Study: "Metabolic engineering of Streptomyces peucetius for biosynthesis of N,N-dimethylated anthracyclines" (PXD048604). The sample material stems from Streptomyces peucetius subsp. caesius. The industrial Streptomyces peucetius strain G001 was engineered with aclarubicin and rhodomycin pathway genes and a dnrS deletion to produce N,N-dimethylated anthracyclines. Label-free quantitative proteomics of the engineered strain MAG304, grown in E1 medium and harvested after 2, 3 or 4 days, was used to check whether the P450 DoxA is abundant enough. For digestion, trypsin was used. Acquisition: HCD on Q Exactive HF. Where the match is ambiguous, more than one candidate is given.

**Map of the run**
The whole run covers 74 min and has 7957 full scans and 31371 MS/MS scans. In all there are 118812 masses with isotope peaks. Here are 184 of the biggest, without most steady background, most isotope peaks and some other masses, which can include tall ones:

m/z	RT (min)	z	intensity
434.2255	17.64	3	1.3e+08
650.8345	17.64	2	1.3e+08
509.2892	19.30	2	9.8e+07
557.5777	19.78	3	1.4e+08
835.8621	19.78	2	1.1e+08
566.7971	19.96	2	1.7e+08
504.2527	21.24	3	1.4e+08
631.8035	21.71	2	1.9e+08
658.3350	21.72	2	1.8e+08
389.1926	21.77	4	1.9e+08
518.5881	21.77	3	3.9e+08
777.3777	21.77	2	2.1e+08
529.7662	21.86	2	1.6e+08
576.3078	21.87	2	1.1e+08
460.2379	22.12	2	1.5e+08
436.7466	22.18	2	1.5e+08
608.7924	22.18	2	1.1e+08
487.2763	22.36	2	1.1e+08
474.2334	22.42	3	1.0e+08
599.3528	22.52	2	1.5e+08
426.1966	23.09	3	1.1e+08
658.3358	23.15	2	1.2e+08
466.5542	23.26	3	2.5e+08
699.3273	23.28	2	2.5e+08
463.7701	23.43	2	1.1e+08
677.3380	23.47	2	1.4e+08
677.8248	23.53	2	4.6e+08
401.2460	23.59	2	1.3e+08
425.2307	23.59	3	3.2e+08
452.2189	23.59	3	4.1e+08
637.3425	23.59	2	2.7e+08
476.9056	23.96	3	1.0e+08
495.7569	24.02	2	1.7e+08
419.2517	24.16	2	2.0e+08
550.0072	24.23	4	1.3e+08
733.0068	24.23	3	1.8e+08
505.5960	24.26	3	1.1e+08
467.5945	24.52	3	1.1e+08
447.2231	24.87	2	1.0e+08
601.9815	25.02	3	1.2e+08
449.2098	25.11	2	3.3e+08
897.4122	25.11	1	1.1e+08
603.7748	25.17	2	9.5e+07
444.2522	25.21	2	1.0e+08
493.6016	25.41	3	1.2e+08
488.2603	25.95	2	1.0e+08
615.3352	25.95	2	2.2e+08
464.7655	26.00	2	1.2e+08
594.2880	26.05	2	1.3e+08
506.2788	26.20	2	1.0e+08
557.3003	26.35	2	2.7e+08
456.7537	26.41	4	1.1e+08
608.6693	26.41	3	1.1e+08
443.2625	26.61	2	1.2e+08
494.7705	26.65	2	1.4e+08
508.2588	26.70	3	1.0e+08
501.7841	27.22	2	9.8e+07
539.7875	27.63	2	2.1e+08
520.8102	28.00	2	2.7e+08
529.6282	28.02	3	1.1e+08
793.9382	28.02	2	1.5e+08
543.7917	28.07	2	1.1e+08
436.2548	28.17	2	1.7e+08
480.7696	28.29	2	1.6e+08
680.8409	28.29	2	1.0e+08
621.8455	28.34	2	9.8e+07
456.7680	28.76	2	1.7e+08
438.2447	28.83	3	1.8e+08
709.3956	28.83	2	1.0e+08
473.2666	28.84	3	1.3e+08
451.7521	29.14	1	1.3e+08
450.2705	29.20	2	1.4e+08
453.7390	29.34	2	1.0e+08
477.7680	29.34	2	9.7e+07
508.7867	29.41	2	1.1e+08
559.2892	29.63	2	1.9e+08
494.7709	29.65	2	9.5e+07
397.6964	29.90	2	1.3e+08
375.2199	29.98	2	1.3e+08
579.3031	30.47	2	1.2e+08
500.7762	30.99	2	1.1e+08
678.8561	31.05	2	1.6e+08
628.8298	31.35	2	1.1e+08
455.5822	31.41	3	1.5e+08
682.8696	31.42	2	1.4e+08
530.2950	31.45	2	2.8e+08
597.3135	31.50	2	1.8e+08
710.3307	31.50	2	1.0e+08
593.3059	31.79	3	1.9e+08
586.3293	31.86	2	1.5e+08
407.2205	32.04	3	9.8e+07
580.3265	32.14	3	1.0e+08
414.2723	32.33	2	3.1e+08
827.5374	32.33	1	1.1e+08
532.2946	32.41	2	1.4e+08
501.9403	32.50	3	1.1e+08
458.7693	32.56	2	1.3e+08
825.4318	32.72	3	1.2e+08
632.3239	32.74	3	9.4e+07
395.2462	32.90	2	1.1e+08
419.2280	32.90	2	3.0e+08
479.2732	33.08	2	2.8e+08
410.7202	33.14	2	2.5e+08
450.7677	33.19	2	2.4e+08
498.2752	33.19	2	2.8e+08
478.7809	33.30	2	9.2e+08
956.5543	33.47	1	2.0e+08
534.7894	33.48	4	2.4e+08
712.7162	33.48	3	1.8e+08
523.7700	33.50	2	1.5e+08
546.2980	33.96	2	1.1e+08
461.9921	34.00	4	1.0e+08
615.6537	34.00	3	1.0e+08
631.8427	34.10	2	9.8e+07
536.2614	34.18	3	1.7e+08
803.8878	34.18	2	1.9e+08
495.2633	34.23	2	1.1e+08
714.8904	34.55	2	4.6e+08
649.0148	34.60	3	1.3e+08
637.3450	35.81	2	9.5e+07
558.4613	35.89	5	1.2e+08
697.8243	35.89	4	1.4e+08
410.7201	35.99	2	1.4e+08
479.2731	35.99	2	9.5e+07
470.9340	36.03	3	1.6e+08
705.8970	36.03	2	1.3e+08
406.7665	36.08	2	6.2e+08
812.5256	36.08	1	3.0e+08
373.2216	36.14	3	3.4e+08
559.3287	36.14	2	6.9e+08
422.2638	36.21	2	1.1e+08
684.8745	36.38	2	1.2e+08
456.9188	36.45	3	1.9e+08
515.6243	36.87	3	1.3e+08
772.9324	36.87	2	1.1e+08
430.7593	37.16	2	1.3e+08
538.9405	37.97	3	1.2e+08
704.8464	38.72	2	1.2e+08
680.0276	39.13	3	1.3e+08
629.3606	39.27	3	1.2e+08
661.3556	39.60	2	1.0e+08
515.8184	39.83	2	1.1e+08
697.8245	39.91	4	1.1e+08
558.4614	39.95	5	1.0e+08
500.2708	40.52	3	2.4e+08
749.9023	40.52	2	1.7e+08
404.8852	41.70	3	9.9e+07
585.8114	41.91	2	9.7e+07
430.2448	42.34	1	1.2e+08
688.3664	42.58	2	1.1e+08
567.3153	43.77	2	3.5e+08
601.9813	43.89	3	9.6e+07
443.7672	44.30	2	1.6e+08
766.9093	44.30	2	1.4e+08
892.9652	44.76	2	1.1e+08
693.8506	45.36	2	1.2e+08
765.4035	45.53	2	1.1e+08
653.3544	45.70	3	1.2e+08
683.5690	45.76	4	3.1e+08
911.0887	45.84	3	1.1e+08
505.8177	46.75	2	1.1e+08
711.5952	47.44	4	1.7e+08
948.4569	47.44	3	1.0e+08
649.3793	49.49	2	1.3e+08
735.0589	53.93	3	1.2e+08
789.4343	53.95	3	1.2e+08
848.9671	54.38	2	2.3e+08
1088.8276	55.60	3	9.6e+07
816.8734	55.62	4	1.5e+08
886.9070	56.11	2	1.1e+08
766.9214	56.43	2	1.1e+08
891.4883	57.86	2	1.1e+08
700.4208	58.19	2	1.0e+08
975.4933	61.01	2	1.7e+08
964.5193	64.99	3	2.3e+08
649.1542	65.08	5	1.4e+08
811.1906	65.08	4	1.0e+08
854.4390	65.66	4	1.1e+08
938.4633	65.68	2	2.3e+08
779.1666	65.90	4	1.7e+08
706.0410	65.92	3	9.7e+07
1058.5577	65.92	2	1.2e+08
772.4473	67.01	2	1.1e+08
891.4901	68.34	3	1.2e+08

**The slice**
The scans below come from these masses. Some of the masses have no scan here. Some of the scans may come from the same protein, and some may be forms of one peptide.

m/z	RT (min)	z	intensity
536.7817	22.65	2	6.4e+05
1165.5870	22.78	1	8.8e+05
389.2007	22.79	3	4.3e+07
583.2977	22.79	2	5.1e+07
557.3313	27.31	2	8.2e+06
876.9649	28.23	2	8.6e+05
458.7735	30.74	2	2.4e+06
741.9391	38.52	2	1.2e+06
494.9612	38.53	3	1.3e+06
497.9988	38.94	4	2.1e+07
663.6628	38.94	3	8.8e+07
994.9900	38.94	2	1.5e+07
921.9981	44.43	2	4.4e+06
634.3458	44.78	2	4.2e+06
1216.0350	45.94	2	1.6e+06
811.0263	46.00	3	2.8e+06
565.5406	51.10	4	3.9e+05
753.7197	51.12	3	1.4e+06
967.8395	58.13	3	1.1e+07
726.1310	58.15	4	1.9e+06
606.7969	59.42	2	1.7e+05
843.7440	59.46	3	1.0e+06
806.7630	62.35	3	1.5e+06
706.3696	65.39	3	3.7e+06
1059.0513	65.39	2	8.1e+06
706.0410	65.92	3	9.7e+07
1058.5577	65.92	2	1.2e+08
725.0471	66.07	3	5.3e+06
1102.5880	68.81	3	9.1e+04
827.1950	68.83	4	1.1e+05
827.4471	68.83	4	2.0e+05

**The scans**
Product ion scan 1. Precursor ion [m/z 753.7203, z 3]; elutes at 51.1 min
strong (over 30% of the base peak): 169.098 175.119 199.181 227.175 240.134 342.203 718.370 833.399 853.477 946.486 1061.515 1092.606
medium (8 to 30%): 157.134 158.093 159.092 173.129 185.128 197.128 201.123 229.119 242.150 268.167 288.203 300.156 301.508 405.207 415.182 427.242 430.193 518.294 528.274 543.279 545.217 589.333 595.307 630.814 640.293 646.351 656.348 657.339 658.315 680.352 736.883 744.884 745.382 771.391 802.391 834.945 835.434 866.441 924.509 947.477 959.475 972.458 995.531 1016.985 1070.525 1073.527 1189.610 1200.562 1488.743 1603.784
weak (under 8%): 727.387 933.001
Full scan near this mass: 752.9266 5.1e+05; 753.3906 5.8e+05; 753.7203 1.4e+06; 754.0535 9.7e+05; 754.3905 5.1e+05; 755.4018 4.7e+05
Match: IIDGEKN(deam)GLEKDLDEALTER
Match probability: 98%
Explained peaks: 175.119 y1, 405.207 y3, 518.294 y4, 589.333 y5, 718.370 y6, 833.399 y7, 946.486 y8, 1061.515 y9, 1189.610 y10, 595.307 y10^2+, 1488.743 y13, 744.884 y13^2+, 1603.784 y14, 802.391 y14^2+, 866.441 y15^2+, 959.475 y17^2+, 1016.985 y18^2+, 1073.527 y19^2+, 227.175 b2, 342.203 b3, 528.274 b5, 771.391 b7, 1070.525 b10, 657.339 b12^2+, 158.093 y1-NH3, 199.181 a2, 157.134 internal AL-CO, 185.128 internal AL, 201.123 internal ID-CO, 229.119 internal ID, 300.156 internal GLE, 415.182 internal IDGE, 430.193 internal DGEK

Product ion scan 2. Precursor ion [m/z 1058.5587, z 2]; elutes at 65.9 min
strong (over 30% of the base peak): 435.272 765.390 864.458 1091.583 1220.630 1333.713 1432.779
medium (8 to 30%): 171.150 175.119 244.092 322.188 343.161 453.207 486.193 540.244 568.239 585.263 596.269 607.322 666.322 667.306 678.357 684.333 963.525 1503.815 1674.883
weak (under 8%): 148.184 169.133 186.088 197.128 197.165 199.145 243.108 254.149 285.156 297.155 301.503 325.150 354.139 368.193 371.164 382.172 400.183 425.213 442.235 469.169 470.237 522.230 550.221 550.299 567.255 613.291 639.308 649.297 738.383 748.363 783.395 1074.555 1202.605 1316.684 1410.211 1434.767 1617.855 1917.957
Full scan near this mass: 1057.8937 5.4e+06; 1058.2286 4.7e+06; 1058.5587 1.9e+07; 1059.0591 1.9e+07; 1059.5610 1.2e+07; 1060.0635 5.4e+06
Match: VVDGAGNAVLEQVVSAGDIFR
Match probability: 99%
Explained peaks: 175.119 y1, 322.188 y2, 435.272 y3, 550.299 y4, 607.322 y5, 678.357 y6, 765.390 y7, 864.458 y8, 963.525 y9, 1091.583 y10, 1220.630 y11, 1333.713 y12, 1432.779 y13, 1503.815 y14, 1617.855 y15, 1674.883 y16, 1917.957 y19, 199.145 b2, 442.235 b5, 613.291 b7, 684.333 b8, 783.395 b9, 748.363 y7-NH3, 1074.555 y10-NH3, 1202.605 y11-H2O, 1316.684 y12-NH3, 596.269 b7-NH3, 666.322 b8-H2O, 667.306 b8-NH3, 171.150 a2, 186.088 internal NA, 243.108 internal AGN, 244.092 internal DGA, 285.156 internal NAV, 343.161 internal VDGA

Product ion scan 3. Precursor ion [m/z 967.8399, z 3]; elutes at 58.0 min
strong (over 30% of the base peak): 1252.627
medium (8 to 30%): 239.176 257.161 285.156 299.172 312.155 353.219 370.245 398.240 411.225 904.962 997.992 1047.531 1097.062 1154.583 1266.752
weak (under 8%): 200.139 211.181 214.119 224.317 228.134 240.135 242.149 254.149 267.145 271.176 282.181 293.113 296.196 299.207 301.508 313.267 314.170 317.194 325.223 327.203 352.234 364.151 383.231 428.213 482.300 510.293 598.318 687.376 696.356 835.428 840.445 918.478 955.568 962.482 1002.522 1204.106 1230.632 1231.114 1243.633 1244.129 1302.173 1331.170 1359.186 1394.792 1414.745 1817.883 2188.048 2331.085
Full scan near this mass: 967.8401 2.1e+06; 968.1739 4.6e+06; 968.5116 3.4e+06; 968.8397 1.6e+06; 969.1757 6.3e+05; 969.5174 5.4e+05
Match: LAGGVPVDVVADETTGYRVSVEQLEAAR
Match probability: 99%
Explained peaks: 317.194 y3, 687.376 y6, 1002.522 y9, 840.445 y15^2+, 904.962 y16^2+, 962.482 y17^2+, 997.992 y18^2+, 1047.531 y19^2+, 1097.062 y20^2+, 1154.583 y21^2+, 1204.106 y22^2+, 1252.627 y23^2+, 1302.173 y24^2+, 1359.186 y26^2+, 242.149 b3, 299.172 b4, 398.240 b5, 1243.633 y23-H2O^2+, 1244.129 y23-NH3^2+, 271.176 a4, 370.245 a5, 214.119 internal GGV, 254.149 internal GVP, 285.156 internal AGGV, 296.196 internal VPV, 312.155 internal PVD, 314.170 internal VDV, 353.219 internal GVPV, 411.225 internal VPVD, 510.293 internal PVDVV

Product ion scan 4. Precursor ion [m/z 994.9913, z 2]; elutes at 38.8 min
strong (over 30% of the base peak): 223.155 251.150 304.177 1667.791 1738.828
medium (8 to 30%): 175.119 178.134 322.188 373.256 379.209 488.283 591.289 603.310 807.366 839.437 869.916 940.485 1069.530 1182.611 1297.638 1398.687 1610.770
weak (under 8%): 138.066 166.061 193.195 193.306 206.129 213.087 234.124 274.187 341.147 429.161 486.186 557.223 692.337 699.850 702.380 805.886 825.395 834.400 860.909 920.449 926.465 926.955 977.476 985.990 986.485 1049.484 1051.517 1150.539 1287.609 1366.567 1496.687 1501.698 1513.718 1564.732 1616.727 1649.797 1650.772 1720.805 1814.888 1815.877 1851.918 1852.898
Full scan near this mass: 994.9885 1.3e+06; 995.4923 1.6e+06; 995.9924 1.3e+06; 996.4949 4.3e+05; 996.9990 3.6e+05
Match: HLAGPDTDLETHVDDVVR
Match probability: 99%
Explained peaks: 175.119 y1, 274.187 y2, 373.256 y3, 488.283 y4, 603.310 y5, 702.380 y6, 839.437 y7, 940.485 y8, 1069.530 y9, 1182.611 y10, 1297.638 y11, 1398.687 y12, 699.850 y12^2+, 1513.718 y13, 1610.770 y14, 805.886 y14^2+, 1667.791 y15, 834.400 y15^2+, 1738.828 y16, 869.916 y16^2+, 1851.918 y17, 926.465 y17^2+, 251.150 b2, 322.188 b3, 379.209 b4, 591.289 b6, 692.337 b7, 807.366 b8, 920.449 b9, 1049.484 b10, 1150.539 b11, 1287.609 b12, 1501.698 b14, 1616.727 b15, 1051.517 y9-H2O, 1496.687 y13-NH3, 1650.772 y15-NH3, 825.395 y15-H2O^2+, 1720.805 y16-H2O, 860.909 y16-H2O^2+, 304.177 b3-H2O, 223.155 a2, 985.990 precursor-H2O^2+, 986.485 precursor-NH3^2+, 213.087 internal PD, 341.147 internal AGPD, 429.161 internal PDTD

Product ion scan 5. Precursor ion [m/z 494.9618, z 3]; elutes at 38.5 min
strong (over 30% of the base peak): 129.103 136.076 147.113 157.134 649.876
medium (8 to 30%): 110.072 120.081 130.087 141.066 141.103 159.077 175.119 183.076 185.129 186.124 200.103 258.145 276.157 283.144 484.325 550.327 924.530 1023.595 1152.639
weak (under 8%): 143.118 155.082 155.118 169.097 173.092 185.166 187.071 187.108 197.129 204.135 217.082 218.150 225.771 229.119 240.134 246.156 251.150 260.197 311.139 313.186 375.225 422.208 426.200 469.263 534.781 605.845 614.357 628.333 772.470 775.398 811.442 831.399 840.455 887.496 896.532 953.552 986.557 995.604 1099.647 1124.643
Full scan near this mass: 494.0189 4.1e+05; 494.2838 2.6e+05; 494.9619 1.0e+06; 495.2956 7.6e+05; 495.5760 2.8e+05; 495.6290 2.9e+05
Match: AIAQIVDRGALVEK
Match probability: 99%
Explained peaks: 147.113 y1, 276.157 y2, 375.225 y3, 772.470 y7, 887.496 y8, 986.557 y9, 1099.647 y10, 550.327 y10^2+, 614.357 y11^2+, 649.876 y12^2+, 185.129 b2, 924.530 b9, 129.103 y1-H2O, 130.087 y1-NH3, 258.145 y2-H2O, 605.845 y11-NH3^2+, 157.134 a2, 896.532 a9, 200.103 internal AQ, 229.119 internal VE, 313.186 internal IAQ

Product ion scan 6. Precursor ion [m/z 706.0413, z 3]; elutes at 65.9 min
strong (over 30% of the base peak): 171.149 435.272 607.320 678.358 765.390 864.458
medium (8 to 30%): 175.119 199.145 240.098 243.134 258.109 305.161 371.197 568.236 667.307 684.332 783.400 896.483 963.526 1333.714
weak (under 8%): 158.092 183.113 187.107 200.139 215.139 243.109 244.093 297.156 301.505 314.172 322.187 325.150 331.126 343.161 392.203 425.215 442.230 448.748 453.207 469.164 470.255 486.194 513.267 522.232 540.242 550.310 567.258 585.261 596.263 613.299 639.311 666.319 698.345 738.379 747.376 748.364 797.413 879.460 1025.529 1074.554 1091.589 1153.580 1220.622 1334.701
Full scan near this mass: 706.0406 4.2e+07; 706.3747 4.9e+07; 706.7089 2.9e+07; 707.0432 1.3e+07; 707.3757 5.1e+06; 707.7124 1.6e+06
The same neutral mass as scan 2, at another charge and at about the same time. The peaks in common include scan 2's y5, y6, y7, y8, y9, y10, y11 and y12.
Match: VVDGAGNAVLEQVVSAGDIFR
Match probability: 99%
Explained peaks: 175.119 y1, 322.187 y2, 435.272 y3, 607.320 y5, 678.358 y6, 765.390 y7, 864.458 y8, 963.526 y9, 1091.589 y10, 1220.622 y11, 1333.714 y12, 199.145 b2, 314.172 b3, 371.197 b4, 442.230 b5, 613.299 b7, 684.332 b8, 783.400 b9, 896.483 b10, 1025.529 b11, 1153.580 b12, 158.092 y1-NH3, 305.161 y2-NH3, 747.376 y7-H2O, 748.364 y7-NH3, 1074.554 y10-NH3, 596.263 b7-NH3, 666.319 b8-H2O, 667.307 b8-NH3, 879.460 b10-NH3, 1334.701 b14-NH3, 171.149 a2, 187.107 internal VS, 215.139 internal LE-CO, 240.098 internal EQ-H2O, 243.109 internal AGN, 243.134 internal LE, 244.093 internal DGA, 258.109 internal EQ, 331.126 internal SAGD, 343.161 internal VDGA

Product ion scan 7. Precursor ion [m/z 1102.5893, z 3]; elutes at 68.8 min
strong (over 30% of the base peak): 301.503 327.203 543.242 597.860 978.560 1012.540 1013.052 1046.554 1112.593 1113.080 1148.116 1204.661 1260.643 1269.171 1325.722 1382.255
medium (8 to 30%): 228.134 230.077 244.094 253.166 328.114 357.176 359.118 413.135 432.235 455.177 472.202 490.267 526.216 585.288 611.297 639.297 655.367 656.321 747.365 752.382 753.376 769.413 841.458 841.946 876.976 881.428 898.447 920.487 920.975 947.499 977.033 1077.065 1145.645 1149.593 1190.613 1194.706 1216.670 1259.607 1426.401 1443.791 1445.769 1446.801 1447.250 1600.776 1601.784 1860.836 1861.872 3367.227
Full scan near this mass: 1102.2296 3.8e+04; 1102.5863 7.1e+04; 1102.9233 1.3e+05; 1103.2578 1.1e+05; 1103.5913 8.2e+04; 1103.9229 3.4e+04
Match: ALDNELIELAAEALSAATAEDAQPVRGQVAIR
Match probability: 90%
Explained peaks: 1194.706 y11, 597.860 y11^2+, 655.367 y12^2+, 841.458 y16^2+, 876.976 y17^2+, 920.487 y18^2+, 977.033 y19^2+, 1012.540 y20^2+, 1077.065 y21^2+, 1112.593 y22^2+, 1148.116 y23^2+, 1204.661 y24^2+, 1269.171 y25^2+, 1325.722 y26^2+, 1382.255 y27^2+, 1446.801 y28^2+, 543.242 b5, 656.321 b6, 769.413 b7, 898.447 b8, 1260.643 y25-NH3^2+, 526.216 b5-NH3, 639.297 b6-NH3, 752.382 b7-NH3, 881.428 b8-NH3, 228.134 internal QV, 230.077 internal DN, 244.094 internal NE, 357.176 internal NEL, 359.118 internal DNE, 472.202 internal LDNE

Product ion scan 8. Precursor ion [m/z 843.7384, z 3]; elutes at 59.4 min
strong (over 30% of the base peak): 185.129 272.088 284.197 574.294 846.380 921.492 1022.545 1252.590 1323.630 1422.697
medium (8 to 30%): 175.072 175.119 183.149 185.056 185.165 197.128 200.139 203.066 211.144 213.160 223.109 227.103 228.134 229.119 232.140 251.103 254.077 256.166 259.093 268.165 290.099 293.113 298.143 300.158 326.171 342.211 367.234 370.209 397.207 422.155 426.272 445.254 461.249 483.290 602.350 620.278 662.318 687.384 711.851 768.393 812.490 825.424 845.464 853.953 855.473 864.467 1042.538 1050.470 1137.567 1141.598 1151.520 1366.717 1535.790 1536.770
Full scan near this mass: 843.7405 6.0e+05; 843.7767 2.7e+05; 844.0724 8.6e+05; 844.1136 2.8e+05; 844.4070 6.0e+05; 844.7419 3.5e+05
Match: DSSYEELGIIVADDTPHIEQAAR
Match probability: 90%
Explained peaks: 175.119 y1, 445.254 y4, 574.294 y5, 687.384 y6, 921.492 y8, 461.249 y8^2+, 1022.545 y9, 1137.567 y10, 1252.590 y11, 1323.630 y12, 662.318 y12^2+, 1422.697 y13, 711.851 y13^2+, 1535.790 y14, 768.393 y14^2+, 203.066 b2, 290.099 b3, 185.056 b2-H2O, 272.088 b3-H2O, 175.072 a2, 185.165 internal IV-CO, 213.160 internal IV, 223.109 internal SY-CO, 251.103 internal SY, 259.093 internal EE, 284.197 internal LGI, 293.113 internal YE, 300.158 internal ELG, 422.155 internal YEE

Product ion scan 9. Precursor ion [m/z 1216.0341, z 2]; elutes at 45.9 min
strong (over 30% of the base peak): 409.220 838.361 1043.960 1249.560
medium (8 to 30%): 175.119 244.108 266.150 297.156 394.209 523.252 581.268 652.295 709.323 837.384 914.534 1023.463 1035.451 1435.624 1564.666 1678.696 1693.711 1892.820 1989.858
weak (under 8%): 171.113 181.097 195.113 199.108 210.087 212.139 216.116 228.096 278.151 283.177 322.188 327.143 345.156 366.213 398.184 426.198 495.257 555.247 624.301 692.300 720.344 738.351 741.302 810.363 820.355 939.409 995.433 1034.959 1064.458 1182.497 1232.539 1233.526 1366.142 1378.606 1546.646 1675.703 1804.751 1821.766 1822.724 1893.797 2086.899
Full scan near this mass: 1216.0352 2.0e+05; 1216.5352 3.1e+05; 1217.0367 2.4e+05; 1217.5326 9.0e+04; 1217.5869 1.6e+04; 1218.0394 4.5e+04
Match: GWTPPAQEEGEPEWQQGDSFR
Match probability: 99%
Explained peaks: 175.119 y1, 322.188 y2, 409.220 y3, 581.268 y5, 709.323 y6, 837.384 y7, 1023.463 y8, 1249.560 y10, 1378.606 y11, 1435.624 y12, 1564.666 y13, 1693.711 y14, 1821.766 y15, 1892.820 y16, 1989.858 y17, 995.433 y17^2+, 2086.899 y18, 1043.960 y18^2+, 244.108 b2, 345.156 b3, 738.351 b7, 1182.497 b11, 692.300 y6-NH3, 820.355 y7-NH3, 1232.539 y10-NH3, 1546.646 y13-H2O, 1675.703 y14-H2O, 838.361 y14-H2O^2+, 1804.751 y15-NH3, 1034.959 y18-H2O^2+, 327.143 b3-H2O, 720.344 b7-H2O, 1035.451 b10-H2O, 216.116 a2, 171.113 internal TP-CO, 181.097 internal TP-H2O, 195.113 internal PP, 199.108 internal TP, 266.150 internal PPA, 297.156 internal PAQ, 394.209 internal PPAQ, 426.198 internal PAQE, 523.252 internal PPAQE, 652.295 internal PPAQEE

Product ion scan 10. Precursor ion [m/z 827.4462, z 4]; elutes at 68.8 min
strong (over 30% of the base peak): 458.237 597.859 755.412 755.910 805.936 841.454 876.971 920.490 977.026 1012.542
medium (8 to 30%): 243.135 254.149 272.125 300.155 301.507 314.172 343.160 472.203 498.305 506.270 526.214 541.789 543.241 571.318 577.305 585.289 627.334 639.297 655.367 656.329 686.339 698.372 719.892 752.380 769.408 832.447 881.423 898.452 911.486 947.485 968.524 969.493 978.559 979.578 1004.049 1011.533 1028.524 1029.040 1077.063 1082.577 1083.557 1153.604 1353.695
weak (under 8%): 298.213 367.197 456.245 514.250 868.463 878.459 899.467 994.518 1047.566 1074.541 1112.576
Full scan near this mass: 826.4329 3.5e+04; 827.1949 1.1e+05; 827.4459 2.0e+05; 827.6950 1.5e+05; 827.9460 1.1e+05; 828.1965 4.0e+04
Match: ALDNELIELAAEALSAATAEDAQPVRGQVAIR as its M+1 isotope
Match probability: 99%
Explained peaks: 498.305 y9^2+, 597.859 y11^2+, 655.367 y12^2+, 719.892 y13^2+, 755.412 y14^2+, 805.936 y15^2+, 841.454 y16^2+, 876.971 y17^2+, 920.490 y18^2+, 977.026 y19^2+, 1012.542 y20^2+, 1077.063 y21^2+, 1112.576 y22^2+, 300.155 b3, 543.241 b5, 656.329 b6, 769.408 b7, 898.452 b8, 1011.533 b9, 1082.577 b10, 1153.604 b11, 1353.695 b13, 832.447 y16-H2O^2+, 868.463 y17-NH3^2+, 911.486 y18-H2O^2+, 968.524 y19-NH3^2+, 1004.049 y20-NH3^2+, 526.214 b5-NH3, 639.297 b6-NH3, 752.380 b7-NH3, 881.423 b8-NH3, 994.518 b9-NH3, 243.135 internal EL, 272.125 internal AAE, 314.172 internal ELA, 343.160 internal LDN, 472.203 internal LDNE, 755.910 y14^2+ M+1

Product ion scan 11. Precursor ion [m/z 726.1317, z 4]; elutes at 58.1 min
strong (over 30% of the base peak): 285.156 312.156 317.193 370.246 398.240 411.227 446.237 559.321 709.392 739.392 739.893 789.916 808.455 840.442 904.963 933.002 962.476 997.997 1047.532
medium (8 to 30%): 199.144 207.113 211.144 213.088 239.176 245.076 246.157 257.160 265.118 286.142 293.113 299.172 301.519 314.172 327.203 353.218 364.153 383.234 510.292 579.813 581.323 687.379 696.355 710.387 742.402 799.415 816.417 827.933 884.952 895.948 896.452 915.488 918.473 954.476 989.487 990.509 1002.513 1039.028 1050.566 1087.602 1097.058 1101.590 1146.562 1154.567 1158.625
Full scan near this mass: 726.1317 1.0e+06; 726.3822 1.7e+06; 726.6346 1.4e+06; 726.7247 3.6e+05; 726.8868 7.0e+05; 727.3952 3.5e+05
Same neutral mass as scan 3, at another charge and at about the same time. Recurring here: that scan's y9, y15^2+, y16^2+, y17^2+, y18^2+, y19^2+, y20^2+ and y21^2+.
Match: LAGGVPVDVVADETTGYRVSVEQLEAAR
Match probability: 99%
Explained peaks: 246.157 y2, 317.193 y3, 446.237 y4, 559.321 y5, 687.379 y6, 816.417 y7, 915.488 y8, 1002.513 y9, 1101.590 y10, 739.392 y13^2+, 789.916 y14^2+, 840.442 y15^2+, 904.963 y16^2+, 962.476 y17^2+, 997.997 y18^2+, 1047.532 y19^2+, 1097.058 y20^2+, 1154.567 y21^2+, 299.172 b4, 398.240 b5, 709.392 b8, 808.455 b9, 895.948 y16-H2O^2+, 896.452 y16-NH3^2+, 989.487 y18-NH3^2+, 370.246 a5, 199.144 internal VV, 245.076 internal DE, 285.156 internal AGGV, 286.142 internal VAD, 312.156 internal PVD, 314.172 internal VDV, 353.218 internal GVPV, 411.227 internal VPVD, 510.292 internal PVDVV, 739.893 y13^2+ M+1

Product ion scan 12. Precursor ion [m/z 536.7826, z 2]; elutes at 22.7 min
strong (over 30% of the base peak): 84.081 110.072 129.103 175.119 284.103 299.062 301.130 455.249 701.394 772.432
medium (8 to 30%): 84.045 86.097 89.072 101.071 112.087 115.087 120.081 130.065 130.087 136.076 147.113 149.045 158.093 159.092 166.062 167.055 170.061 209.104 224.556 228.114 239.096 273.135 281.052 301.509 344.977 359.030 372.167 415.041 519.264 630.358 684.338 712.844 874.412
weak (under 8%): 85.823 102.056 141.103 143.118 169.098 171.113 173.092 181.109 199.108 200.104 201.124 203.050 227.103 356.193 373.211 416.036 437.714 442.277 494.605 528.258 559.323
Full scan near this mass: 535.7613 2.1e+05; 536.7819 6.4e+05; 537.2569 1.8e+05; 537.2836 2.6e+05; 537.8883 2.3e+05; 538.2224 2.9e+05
Match: YHAAAAALER
Match probability: 99%
Explained peaks: 175.119 y1, 559.323 y5, 630.358 y6, 701.394 y7, 772.432 y8, 455.249 y9^2+, 301.130 b2, 372.167 b3, 158.093 y1-NH3, 273.135 a2, 181.109 internal HA-CO, 209.104 internal HA, 84.045 Imm-E-H2O, 86.097 Imm-L/I, 102.056 Imm-E, 110.072 Imm-H, 112.087 Imm-R-NH3, 136.076 Imm-Y

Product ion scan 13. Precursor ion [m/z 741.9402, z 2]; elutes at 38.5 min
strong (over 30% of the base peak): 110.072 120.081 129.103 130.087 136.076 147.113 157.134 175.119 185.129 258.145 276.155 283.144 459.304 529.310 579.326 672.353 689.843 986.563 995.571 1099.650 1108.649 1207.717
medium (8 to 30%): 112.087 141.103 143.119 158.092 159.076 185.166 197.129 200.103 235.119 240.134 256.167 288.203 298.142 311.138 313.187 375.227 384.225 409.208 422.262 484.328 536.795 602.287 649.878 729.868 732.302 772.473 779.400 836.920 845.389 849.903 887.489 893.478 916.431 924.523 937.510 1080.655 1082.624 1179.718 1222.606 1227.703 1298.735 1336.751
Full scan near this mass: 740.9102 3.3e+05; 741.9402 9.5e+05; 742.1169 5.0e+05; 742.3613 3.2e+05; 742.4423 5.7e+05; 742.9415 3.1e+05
The same neutral mass as scan 5, at another charge and at about the same time. Recurring here: scan 5's y1, y2, y3, y7, y8, y9, y10 and y12^2+.
Match: AIAQIVDRGALVEK
Match probability: 99%
Explained peaks: 147.113 y1, 276.155 y2, 375.227 y3, 772.473 y7, 887.489 y8, 986.563 y9, 1099.650 y10, 1227.703 y11, 1298.735 y12, 649.878 y12^2+, 185.129 b2, 256.167 b3, 384.225 b4, 924.523 b9, 995.571 b10, 1108.649 b11, 1207.717 b12, 1336.751 b13, 129.103 y1-H2O, 130.087 y1-NH3, 258.145 y2-H2O, 1082.624 y10-NH3, 157.134 a2, 1080.655 a11, 1179.718 a12, 200.103 internal AQ, 313.187 internal IAQ, 112.087 Imm-R-NH3

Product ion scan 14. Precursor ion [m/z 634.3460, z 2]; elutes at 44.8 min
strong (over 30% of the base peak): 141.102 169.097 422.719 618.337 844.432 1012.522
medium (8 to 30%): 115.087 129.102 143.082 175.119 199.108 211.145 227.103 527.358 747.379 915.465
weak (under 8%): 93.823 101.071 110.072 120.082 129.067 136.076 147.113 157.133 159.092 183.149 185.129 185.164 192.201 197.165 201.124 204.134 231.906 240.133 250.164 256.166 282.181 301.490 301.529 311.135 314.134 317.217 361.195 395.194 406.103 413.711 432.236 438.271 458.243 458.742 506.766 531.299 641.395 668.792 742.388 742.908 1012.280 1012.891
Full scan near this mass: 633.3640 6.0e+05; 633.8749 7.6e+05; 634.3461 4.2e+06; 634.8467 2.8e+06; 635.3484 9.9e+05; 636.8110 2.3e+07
Match: AALPAPESVAWR
Match probability: 99%
Explained peaks: 175.119 y1, 361.195 y2, 432.236 y3, 531.299 y4, 618.337 y5, 747.379 y6, 844.432 y7, 422.719 y7^2+, 915.465 y8, 458.243 y8^2+, 1012.522 y9, 506.766 y9^2+, 143.082 b2, 256.166 b3, 413.711 y7-H2O^2+, 115.087 a2, 141.102 internal PA-CO, 157.133 internal AL-CO, 169.097 internal PA, 183.149 internal LP-CO, 185.129 internal AL, 199.108 internal PE-CO, 211.145 internal LP, 227.103 internal PE, 282.181 internal ALP, 314.134 internal PES, 395.194 internal PAPE, 159.092 Imm-W, 458.742 y8^2+ M+1

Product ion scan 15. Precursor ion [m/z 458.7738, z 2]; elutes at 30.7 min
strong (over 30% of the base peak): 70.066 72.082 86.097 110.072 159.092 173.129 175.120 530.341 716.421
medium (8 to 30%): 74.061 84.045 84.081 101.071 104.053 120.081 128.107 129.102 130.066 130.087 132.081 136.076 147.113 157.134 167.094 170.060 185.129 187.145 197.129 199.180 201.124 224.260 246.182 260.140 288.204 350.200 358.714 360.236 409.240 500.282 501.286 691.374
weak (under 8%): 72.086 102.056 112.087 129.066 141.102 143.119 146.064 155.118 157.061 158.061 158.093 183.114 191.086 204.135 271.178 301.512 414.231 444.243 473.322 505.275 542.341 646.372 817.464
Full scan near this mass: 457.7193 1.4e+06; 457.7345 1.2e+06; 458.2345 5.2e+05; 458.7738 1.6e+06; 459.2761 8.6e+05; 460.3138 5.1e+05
Match: VTWGLGKR
Match probability: 99%
Explained peaks: 175.120 y1, 360.236 y3, 473.322 y4, 530.341 y5, 716.421 y6, 358.714 y6^2+, 817.464 y7, 409.240 y7^2+, 201.124 b2, 158.093 y1-NH3, 350.200 y6-NH3^2+, 183.114 b2-H2O, 173.129 a2, 72.082 Imm-V, 74.061 Imm-T, 84.081 Imm-K-NH3, 86.097 Imm-L/I, 112.087 Imm-R-NH3, 159.092 Imm-W

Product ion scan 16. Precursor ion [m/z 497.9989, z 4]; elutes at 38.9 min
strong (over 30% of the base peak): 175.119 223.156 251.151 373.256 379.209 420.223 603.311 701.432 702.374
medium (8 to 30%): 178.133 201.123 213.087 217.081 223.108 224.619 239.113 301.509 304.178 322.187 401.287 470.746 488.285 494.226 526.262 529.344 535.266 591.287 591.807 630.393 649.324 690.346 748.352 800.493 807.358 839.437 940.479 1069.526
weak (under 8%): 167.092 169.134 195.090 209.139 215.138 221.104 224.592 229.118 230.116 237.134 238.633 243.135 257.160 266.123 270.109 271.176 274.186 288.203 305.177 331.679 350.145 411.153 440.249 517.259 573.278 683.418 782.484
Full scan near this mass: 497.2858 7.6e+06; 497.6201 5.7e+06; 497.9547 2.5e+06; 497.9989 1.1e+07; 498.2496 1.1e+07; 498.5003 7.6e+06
The same neutral mass as scan 4, at another charge and at about the same time. Recurring here: scan 4's y2, y3, y4, y5, y6, y7, y8 and y9.
Match: HLAGPDTDLETHVDDVVR
Match probability: 99%
Explained peaks: 175.119 y1, 274.186 y2, 373.256 y3, 488.285 y4, 603.311 y5, 702.374 y6, 839.437 y7, 420.223 y7^2+, 940.479 y8, 470.746 y8^2+, 1069.526 y9, 535.266 y9^2+, 591.807 y10^2+, 649.324 y11^2+, 251.151 b2, 322.187 b3, 379.209 b4, 238.633 b5^2+, 591.287 b6, 807.358 b8, 257.160 y2-NH3, 526.262 y9-H2O^2+, 748.352 y13-H2O^2+, 304.178 b3-H2O, 573.278 b6-H2O, 223.156 a2, 201.123 internal DL-CO, 209.139 internal HV-CO, 213.087 internal PD, 215.138 internal LE-CO, 217.081 internal DT, 221.104 internal TH-H2O, 229.118 internal DL, 237.134 internal HV, 239.113 internal TH, 243.135 internal LE, 270.109 internal GPD
Probable co-eluting peptide: SYKDPVVATQIIR/3 at m/z 497.29, with 288.203 y2, 401.287 y3, 494.226 b4, 529.344 y4, 630.393 y5, 690.346 b6, 701.432 y6, 800.493 y7

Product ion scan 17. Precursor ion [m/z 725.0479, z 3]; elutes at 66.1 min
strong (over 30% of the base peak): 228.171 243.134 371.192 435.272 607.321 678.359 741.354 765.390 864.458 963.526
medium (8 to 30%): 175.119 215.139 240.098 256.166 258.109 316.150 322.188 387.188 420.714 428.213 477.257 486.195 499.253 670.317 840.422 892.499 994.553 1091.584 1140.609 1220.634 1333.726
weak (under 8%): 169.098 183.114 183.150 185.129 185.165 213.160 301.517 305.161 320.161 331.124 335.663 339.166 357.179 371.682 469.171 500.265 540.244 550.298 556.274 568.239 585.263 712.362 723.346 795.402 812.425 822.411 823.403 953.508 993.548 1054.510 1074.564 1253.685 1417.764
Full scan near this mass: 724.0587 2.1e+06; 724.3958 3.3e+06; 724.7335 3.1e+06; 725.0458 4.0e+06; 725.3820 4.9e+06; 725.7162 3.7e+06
Relative to scan 2, the neutral mass is about 57.02 Da heavier. Shared peaks include that scan's y4, y5, y6, y7, y8, y9, y10 and y11. Moved by the same mass: scan 2's b2 to 256.166, b5 to 499.253, b7 to 670.317, b8 to 741.354, b9 to 840.422.
Match: (cam)-VVDGAGNAVLEQVVSAGDIFR
Match probability: 55%
Explained peaks: 175.119 y1, 322.188 y2, 435.272 y3, 550.298 y4, 607.321 y5, 678.359 y6, 765.390 y7, 864.458 y8, 963.526 y9, 1091.584 y10, 1220.634 y11, 256.166 b2, 371.192 b3, 428.213 b4, 499.253 b5, 556.274 b6, 670.317 b7, 741.354 b8, 840.422 b9, 953.508 b10, 305.161 y2-NH3, 1074.564 y10-NH3, 723.346 b8-H2O, 822.411 b9-H2O, 823.403 b9-NH3, 228.171 a2, 812.425 a9, 185.165 internal VL-CO, 213.160 internal VL, 215.139 internal LE-CO, 240.098 internal EQ-H2O, 243.134 internal LE, 258.109 internal EQ, 331.124 internal SAGD, 339.166 internal EQV-H2O, 357.179 internal EQV

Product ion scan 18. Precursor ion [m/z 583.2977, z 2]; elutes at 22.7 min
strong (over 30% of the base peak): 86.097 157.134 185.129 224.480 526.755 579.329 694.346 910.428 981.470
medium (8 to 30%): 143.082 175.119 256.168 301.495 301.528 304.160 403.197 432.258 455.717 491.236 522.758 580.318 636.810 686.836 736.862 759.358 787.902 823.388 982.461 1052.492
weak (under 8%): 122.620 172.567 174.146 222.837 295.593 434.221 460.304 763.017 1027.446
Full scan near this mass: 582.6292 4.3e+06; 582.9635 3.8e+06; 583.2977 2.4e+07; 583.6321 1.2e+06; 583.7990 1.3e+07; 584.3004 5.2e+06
Match: IAASEDFKER
Match probability: 99%
Explained peaks: 175.119 y1, 304.160 y2, 432.258 y3, 579.329 y4, 694.346 y5, 823.388 y6, 910.428 y7, 455.717 y7^2+, 981.470 y8, 491.236 y8^2+, 1052.492 y9, 526.755 y9^2+, 185.129 b2, 256.168 b3, 403.197 y6-H2O^2+, 157.134 a2, 143.082 internal AA, 86.097 Imm-L/I

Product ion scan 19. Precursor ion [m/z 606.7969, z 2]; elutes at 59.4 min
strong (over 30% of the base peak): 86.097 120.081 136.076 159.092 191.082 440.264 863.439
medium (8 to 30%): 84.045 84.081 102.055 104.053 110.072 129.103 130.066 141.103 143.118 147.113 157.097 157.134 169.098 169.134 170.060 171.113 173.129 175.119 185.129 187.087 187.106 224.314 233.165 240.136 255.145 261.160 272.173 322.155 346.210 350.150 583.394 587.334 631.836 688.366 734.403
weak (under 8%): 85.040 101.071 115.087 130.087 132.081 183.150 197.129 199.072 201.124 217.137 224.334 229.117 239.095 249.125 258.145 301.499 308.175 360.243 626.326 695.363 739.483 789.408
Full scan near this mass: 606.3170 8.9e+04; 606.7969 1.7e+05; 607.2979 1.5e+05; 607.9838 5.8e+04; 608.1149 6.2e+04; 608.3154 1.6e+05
Match: YWEFFPAPR
Match probability: 99%
Explained peaks: 175.119 y1, 272.173 y2, 440.264 y4, 587.334 y5, 734.403 y6, 863.439 y7, 350.150 b2, 255.145 y2-NH3, 322.155 a2, 84.045 Imm-E-H2O, 102.055 Imm-E, 120.081 Imm-F, 136.076 Imm-Y, 159.092 Imm-W

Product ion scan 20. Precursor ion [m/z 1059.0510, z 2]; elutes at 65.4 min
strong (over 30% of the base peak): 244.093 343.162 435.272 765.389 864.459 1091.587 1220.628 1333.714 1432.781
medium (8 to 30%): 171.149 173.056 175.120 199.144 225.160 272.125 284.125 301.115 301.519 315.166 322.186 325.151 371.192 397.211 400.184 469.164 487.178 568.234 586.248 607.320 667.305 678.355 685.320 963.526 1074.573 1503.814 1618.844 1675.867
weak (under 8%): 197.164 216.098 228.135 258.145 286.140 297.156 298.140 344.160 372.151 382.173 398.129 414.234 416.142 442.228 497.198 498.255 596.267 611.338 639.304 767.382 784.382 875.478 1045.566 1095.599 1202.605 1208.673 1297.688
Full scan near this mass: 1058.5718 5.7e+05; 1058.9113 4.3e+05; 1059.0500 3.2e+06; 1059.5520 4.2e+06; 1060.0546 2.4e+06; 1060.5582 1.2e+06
Compared with scan 2, this peptide measures about 0.98 Da heavier. Shared peaks include that scan's y7, y8, y9, y10, y11, y12, y13 and y14. Shifted by that mass: that scan's b8 to 685.320, b9 to 784.382, y15 to 1618.844, y16 to 1675.867.
Match: VVDGAGN(deam)AVLEQVVSAGDIFR
Match probability: 99%
Explained peaks: 175.120 y1, 322.186 y2, 435.272 y3, 607.320 y5, 678.355 y6, 765.389 y7, 864.459 y8, 963.526 y9, 1091.587 y10, 1220.628 y11, 1333.714 y12, 1432.781 y13, 1503.814 y14, 1618.844 y15, 1675.867 y16, 199.144 b2, 371.192 b4, 442.228 b5, 685.320 b8, 784.382 b9, 1202.605 y11-H2O, 596.267 b7-H2O, 667.305 b8-H2O, 171.149 a2, 414.234 a5, 173.056 internal DG, 216.098 internal SAG, 228.135 internal QV, 244.093 internal DGA, 258.145 internal VSA, 272.125 internal VDG, 286.140 internal N(deam)AV, 301.115 internal DGAG, 315.166 internal VSAG, 343.162 internal VDGA

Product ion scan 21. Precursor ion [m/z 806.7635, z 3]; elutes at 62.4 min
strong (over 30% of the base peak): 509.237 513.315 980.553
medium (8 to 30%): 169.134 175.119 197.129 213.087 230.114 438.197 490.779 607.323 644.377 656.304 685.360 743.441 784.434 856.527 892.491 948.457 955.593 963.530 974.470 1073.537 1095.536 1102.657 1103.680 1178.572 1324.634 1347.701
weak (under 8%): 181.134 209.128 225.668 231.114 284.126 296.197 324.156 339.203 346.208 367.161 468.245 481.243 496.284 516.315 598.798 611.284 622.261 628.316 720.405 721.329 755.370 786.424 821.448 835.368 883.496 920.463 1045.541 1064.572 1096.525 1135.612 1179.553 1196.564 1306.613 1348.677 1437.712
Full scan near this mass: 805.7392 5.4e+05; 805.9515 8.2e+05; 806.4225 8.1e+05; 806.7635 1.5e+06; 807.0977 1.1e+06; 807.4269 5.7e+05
Match: YTYHGVGGLFTQIPVVGDPIQR as its M+1 isotope
Match probability: 99%
Explained peaks: 175.119 y1, 513.315 y4, 685.360 y6, 784.434 y7, 883.496 y8, 980.553 y9, 490.779 y9^2+, 622.261 b5, 721.329 b6, 835.368 b8, 948.457 b9, 1095.536 b10, 1196.564 b11, 598.798 b11^2+, 1324.634 b12, 1437.712 b13, 496.284 y4-NH3, 963.530 y9-NH3, 1178.572 b11-H2O, 1306.613 b12-H2O, 920.463 a9, 169.134 internal PV-CO, 197.129 internal PV, 213.087 internal DP, 230.114 internal TQ, 296.197 internal PVV, 339.203 internal QIP, 468.245 internal PVVGD

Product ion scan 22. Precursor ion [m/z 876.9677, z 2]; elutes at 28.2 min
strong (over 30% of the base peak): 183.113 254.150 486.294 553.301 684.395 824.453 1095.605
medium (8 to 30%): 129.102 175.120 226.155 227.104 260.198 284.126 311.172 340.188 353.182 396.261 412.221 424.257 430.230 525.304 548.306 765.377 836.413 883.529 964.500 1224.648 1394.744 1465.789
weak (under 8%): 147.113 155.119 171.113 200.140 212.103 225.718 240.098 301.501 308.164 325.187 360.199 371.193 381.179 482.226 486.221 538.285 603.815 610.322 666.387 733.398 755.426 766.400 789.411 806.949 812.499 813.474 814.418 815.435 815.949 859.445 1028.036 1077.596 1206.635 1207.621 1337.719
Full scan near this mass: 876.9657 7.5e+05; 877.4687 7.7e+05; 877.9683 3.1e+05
Match: unidentified

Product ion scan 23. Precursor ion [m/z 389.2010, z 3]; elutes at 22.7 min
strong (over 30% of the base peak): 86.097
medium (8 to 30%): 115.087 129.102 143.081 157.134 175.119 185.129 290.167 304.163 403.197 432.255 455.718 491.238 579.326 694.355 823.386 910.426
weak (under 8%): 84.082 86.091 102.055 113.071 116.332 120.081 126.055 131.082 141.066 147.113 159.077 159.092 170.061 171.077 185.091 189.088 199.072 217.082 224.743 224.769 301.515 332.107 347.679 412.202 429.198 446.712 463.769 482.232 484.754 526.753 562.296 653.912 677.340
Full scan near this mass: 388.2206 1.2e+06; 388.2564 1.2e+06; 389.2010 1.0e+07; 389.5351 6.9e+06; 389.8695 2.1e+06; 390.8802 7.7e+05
The same neutral mass as scan 18, in a different charge state and at about the same time. Shared peaks include scan 18's y3, y4, y5, y6, y7, y7^2+, y8^2+ and y9^2+.
Match: IAASEDFKER
Match probability: 99%
Explained peaks: 175.119 y1, 304.163 y2, 432.255 y3, 579.326 y4, 290.167 y4^2+, 694.355 y5, 347.679 y5^2+, 823.386 y6, 412.202 y6^2+, 910.426 y7, 455.718 y7^2+, 491.238 y8^2+, 526.753 y9^2+, 185.129 b2, 562.296 y4-NH3, 403.197 y6-H2O^2+, 446.712 y7-H2O^2+, 482.232 y8-H2O^2+, 157.134 a2, 115.087 internal AA-CO, 131.082 internal AS-CO, 141.066 internal AS-H2O, 143.081 internal AA, 159.077 internal AS, 189.088 internal SE-CO, 199.072 internal SE-H2O, 217.082 internal SE, 332.107 internal SED, 84.082 Imm-K-NH3, 86.097 Imm-L/I, 102.055 Imm-E, 120.081 Imm-F

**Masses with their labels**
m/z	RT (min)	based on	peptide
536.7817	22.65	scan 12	YHAAAAALER
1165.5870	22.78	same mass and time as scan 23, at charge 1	IAASEDFKER
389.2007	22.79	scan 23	IAASEDFKER
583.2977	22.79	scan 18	IAASEDFKER
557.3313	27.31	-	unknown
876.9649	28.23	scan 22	unknown
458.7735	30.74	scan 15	VTWGLGKR
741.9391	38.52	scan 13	AIAQIVDRGALVEK
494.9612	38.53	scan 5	AIAQIVDRGALVEK
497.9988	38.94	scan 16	HLAGPDTDLETHVDDVVR
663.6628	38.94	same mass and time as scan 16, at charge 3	HLAGPDTDLETHVDDVVR
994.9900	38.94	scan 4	HLAGPDTDLETHVDDVVR
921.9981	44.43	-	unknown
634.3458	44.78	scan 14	AALPAPESVAWR
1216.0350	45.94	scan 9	GWTPPAQEEGEPEWQQGDSFR
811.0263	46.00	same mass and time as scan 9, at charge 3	GWTPPAQEEGEPEWQQGDSFR
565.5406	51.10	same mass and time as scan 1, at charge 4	IIDGEKN(deam)GLEKDLDEALTER
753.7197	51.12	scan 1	IIDGEKN(deam)GLEKDLDEALTER
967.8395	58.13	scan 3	LAGGVPVDVVADETTGYRVSVEQLEAAR
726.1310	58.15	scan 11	LAGGVPVDVVADETTGYRVSVEQLEAAR
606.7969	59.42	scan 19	YWEFFPAPR
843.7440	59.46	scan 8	DSSYEELGIIVADDTPHIEQAAR
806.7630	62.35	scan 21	YTYHGVGGLFTQIPVVGDPIQR as its M+1 isotope
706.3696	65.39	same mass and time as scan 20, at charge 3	VVDGAGN(deam)AVLEQVVSAGDIFR
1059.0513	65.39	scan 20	VVDGAGN(deam)AVLEQVVSAGDIFR
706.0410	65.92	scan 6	VVDGAGNAVLEQVVSAGDIFR
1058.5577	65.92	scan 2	VVDGAGNAVLEQVVSAGDIFR
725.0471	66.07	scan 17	(cam)-VVDGAGNAVLEQVVSAGDIFR (uncertain)
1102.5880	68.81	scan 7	ALDNELIELAAEALSAATAEDAQPVRGQVAIR
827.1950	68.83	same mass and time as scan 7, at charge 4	ALDNELIELAAEALSAATAEDAQPVRGQVAIR
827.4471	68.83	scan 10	ALDNELIELAAEALSAATAEDAQPVRGQVAIR as its M+1 isotope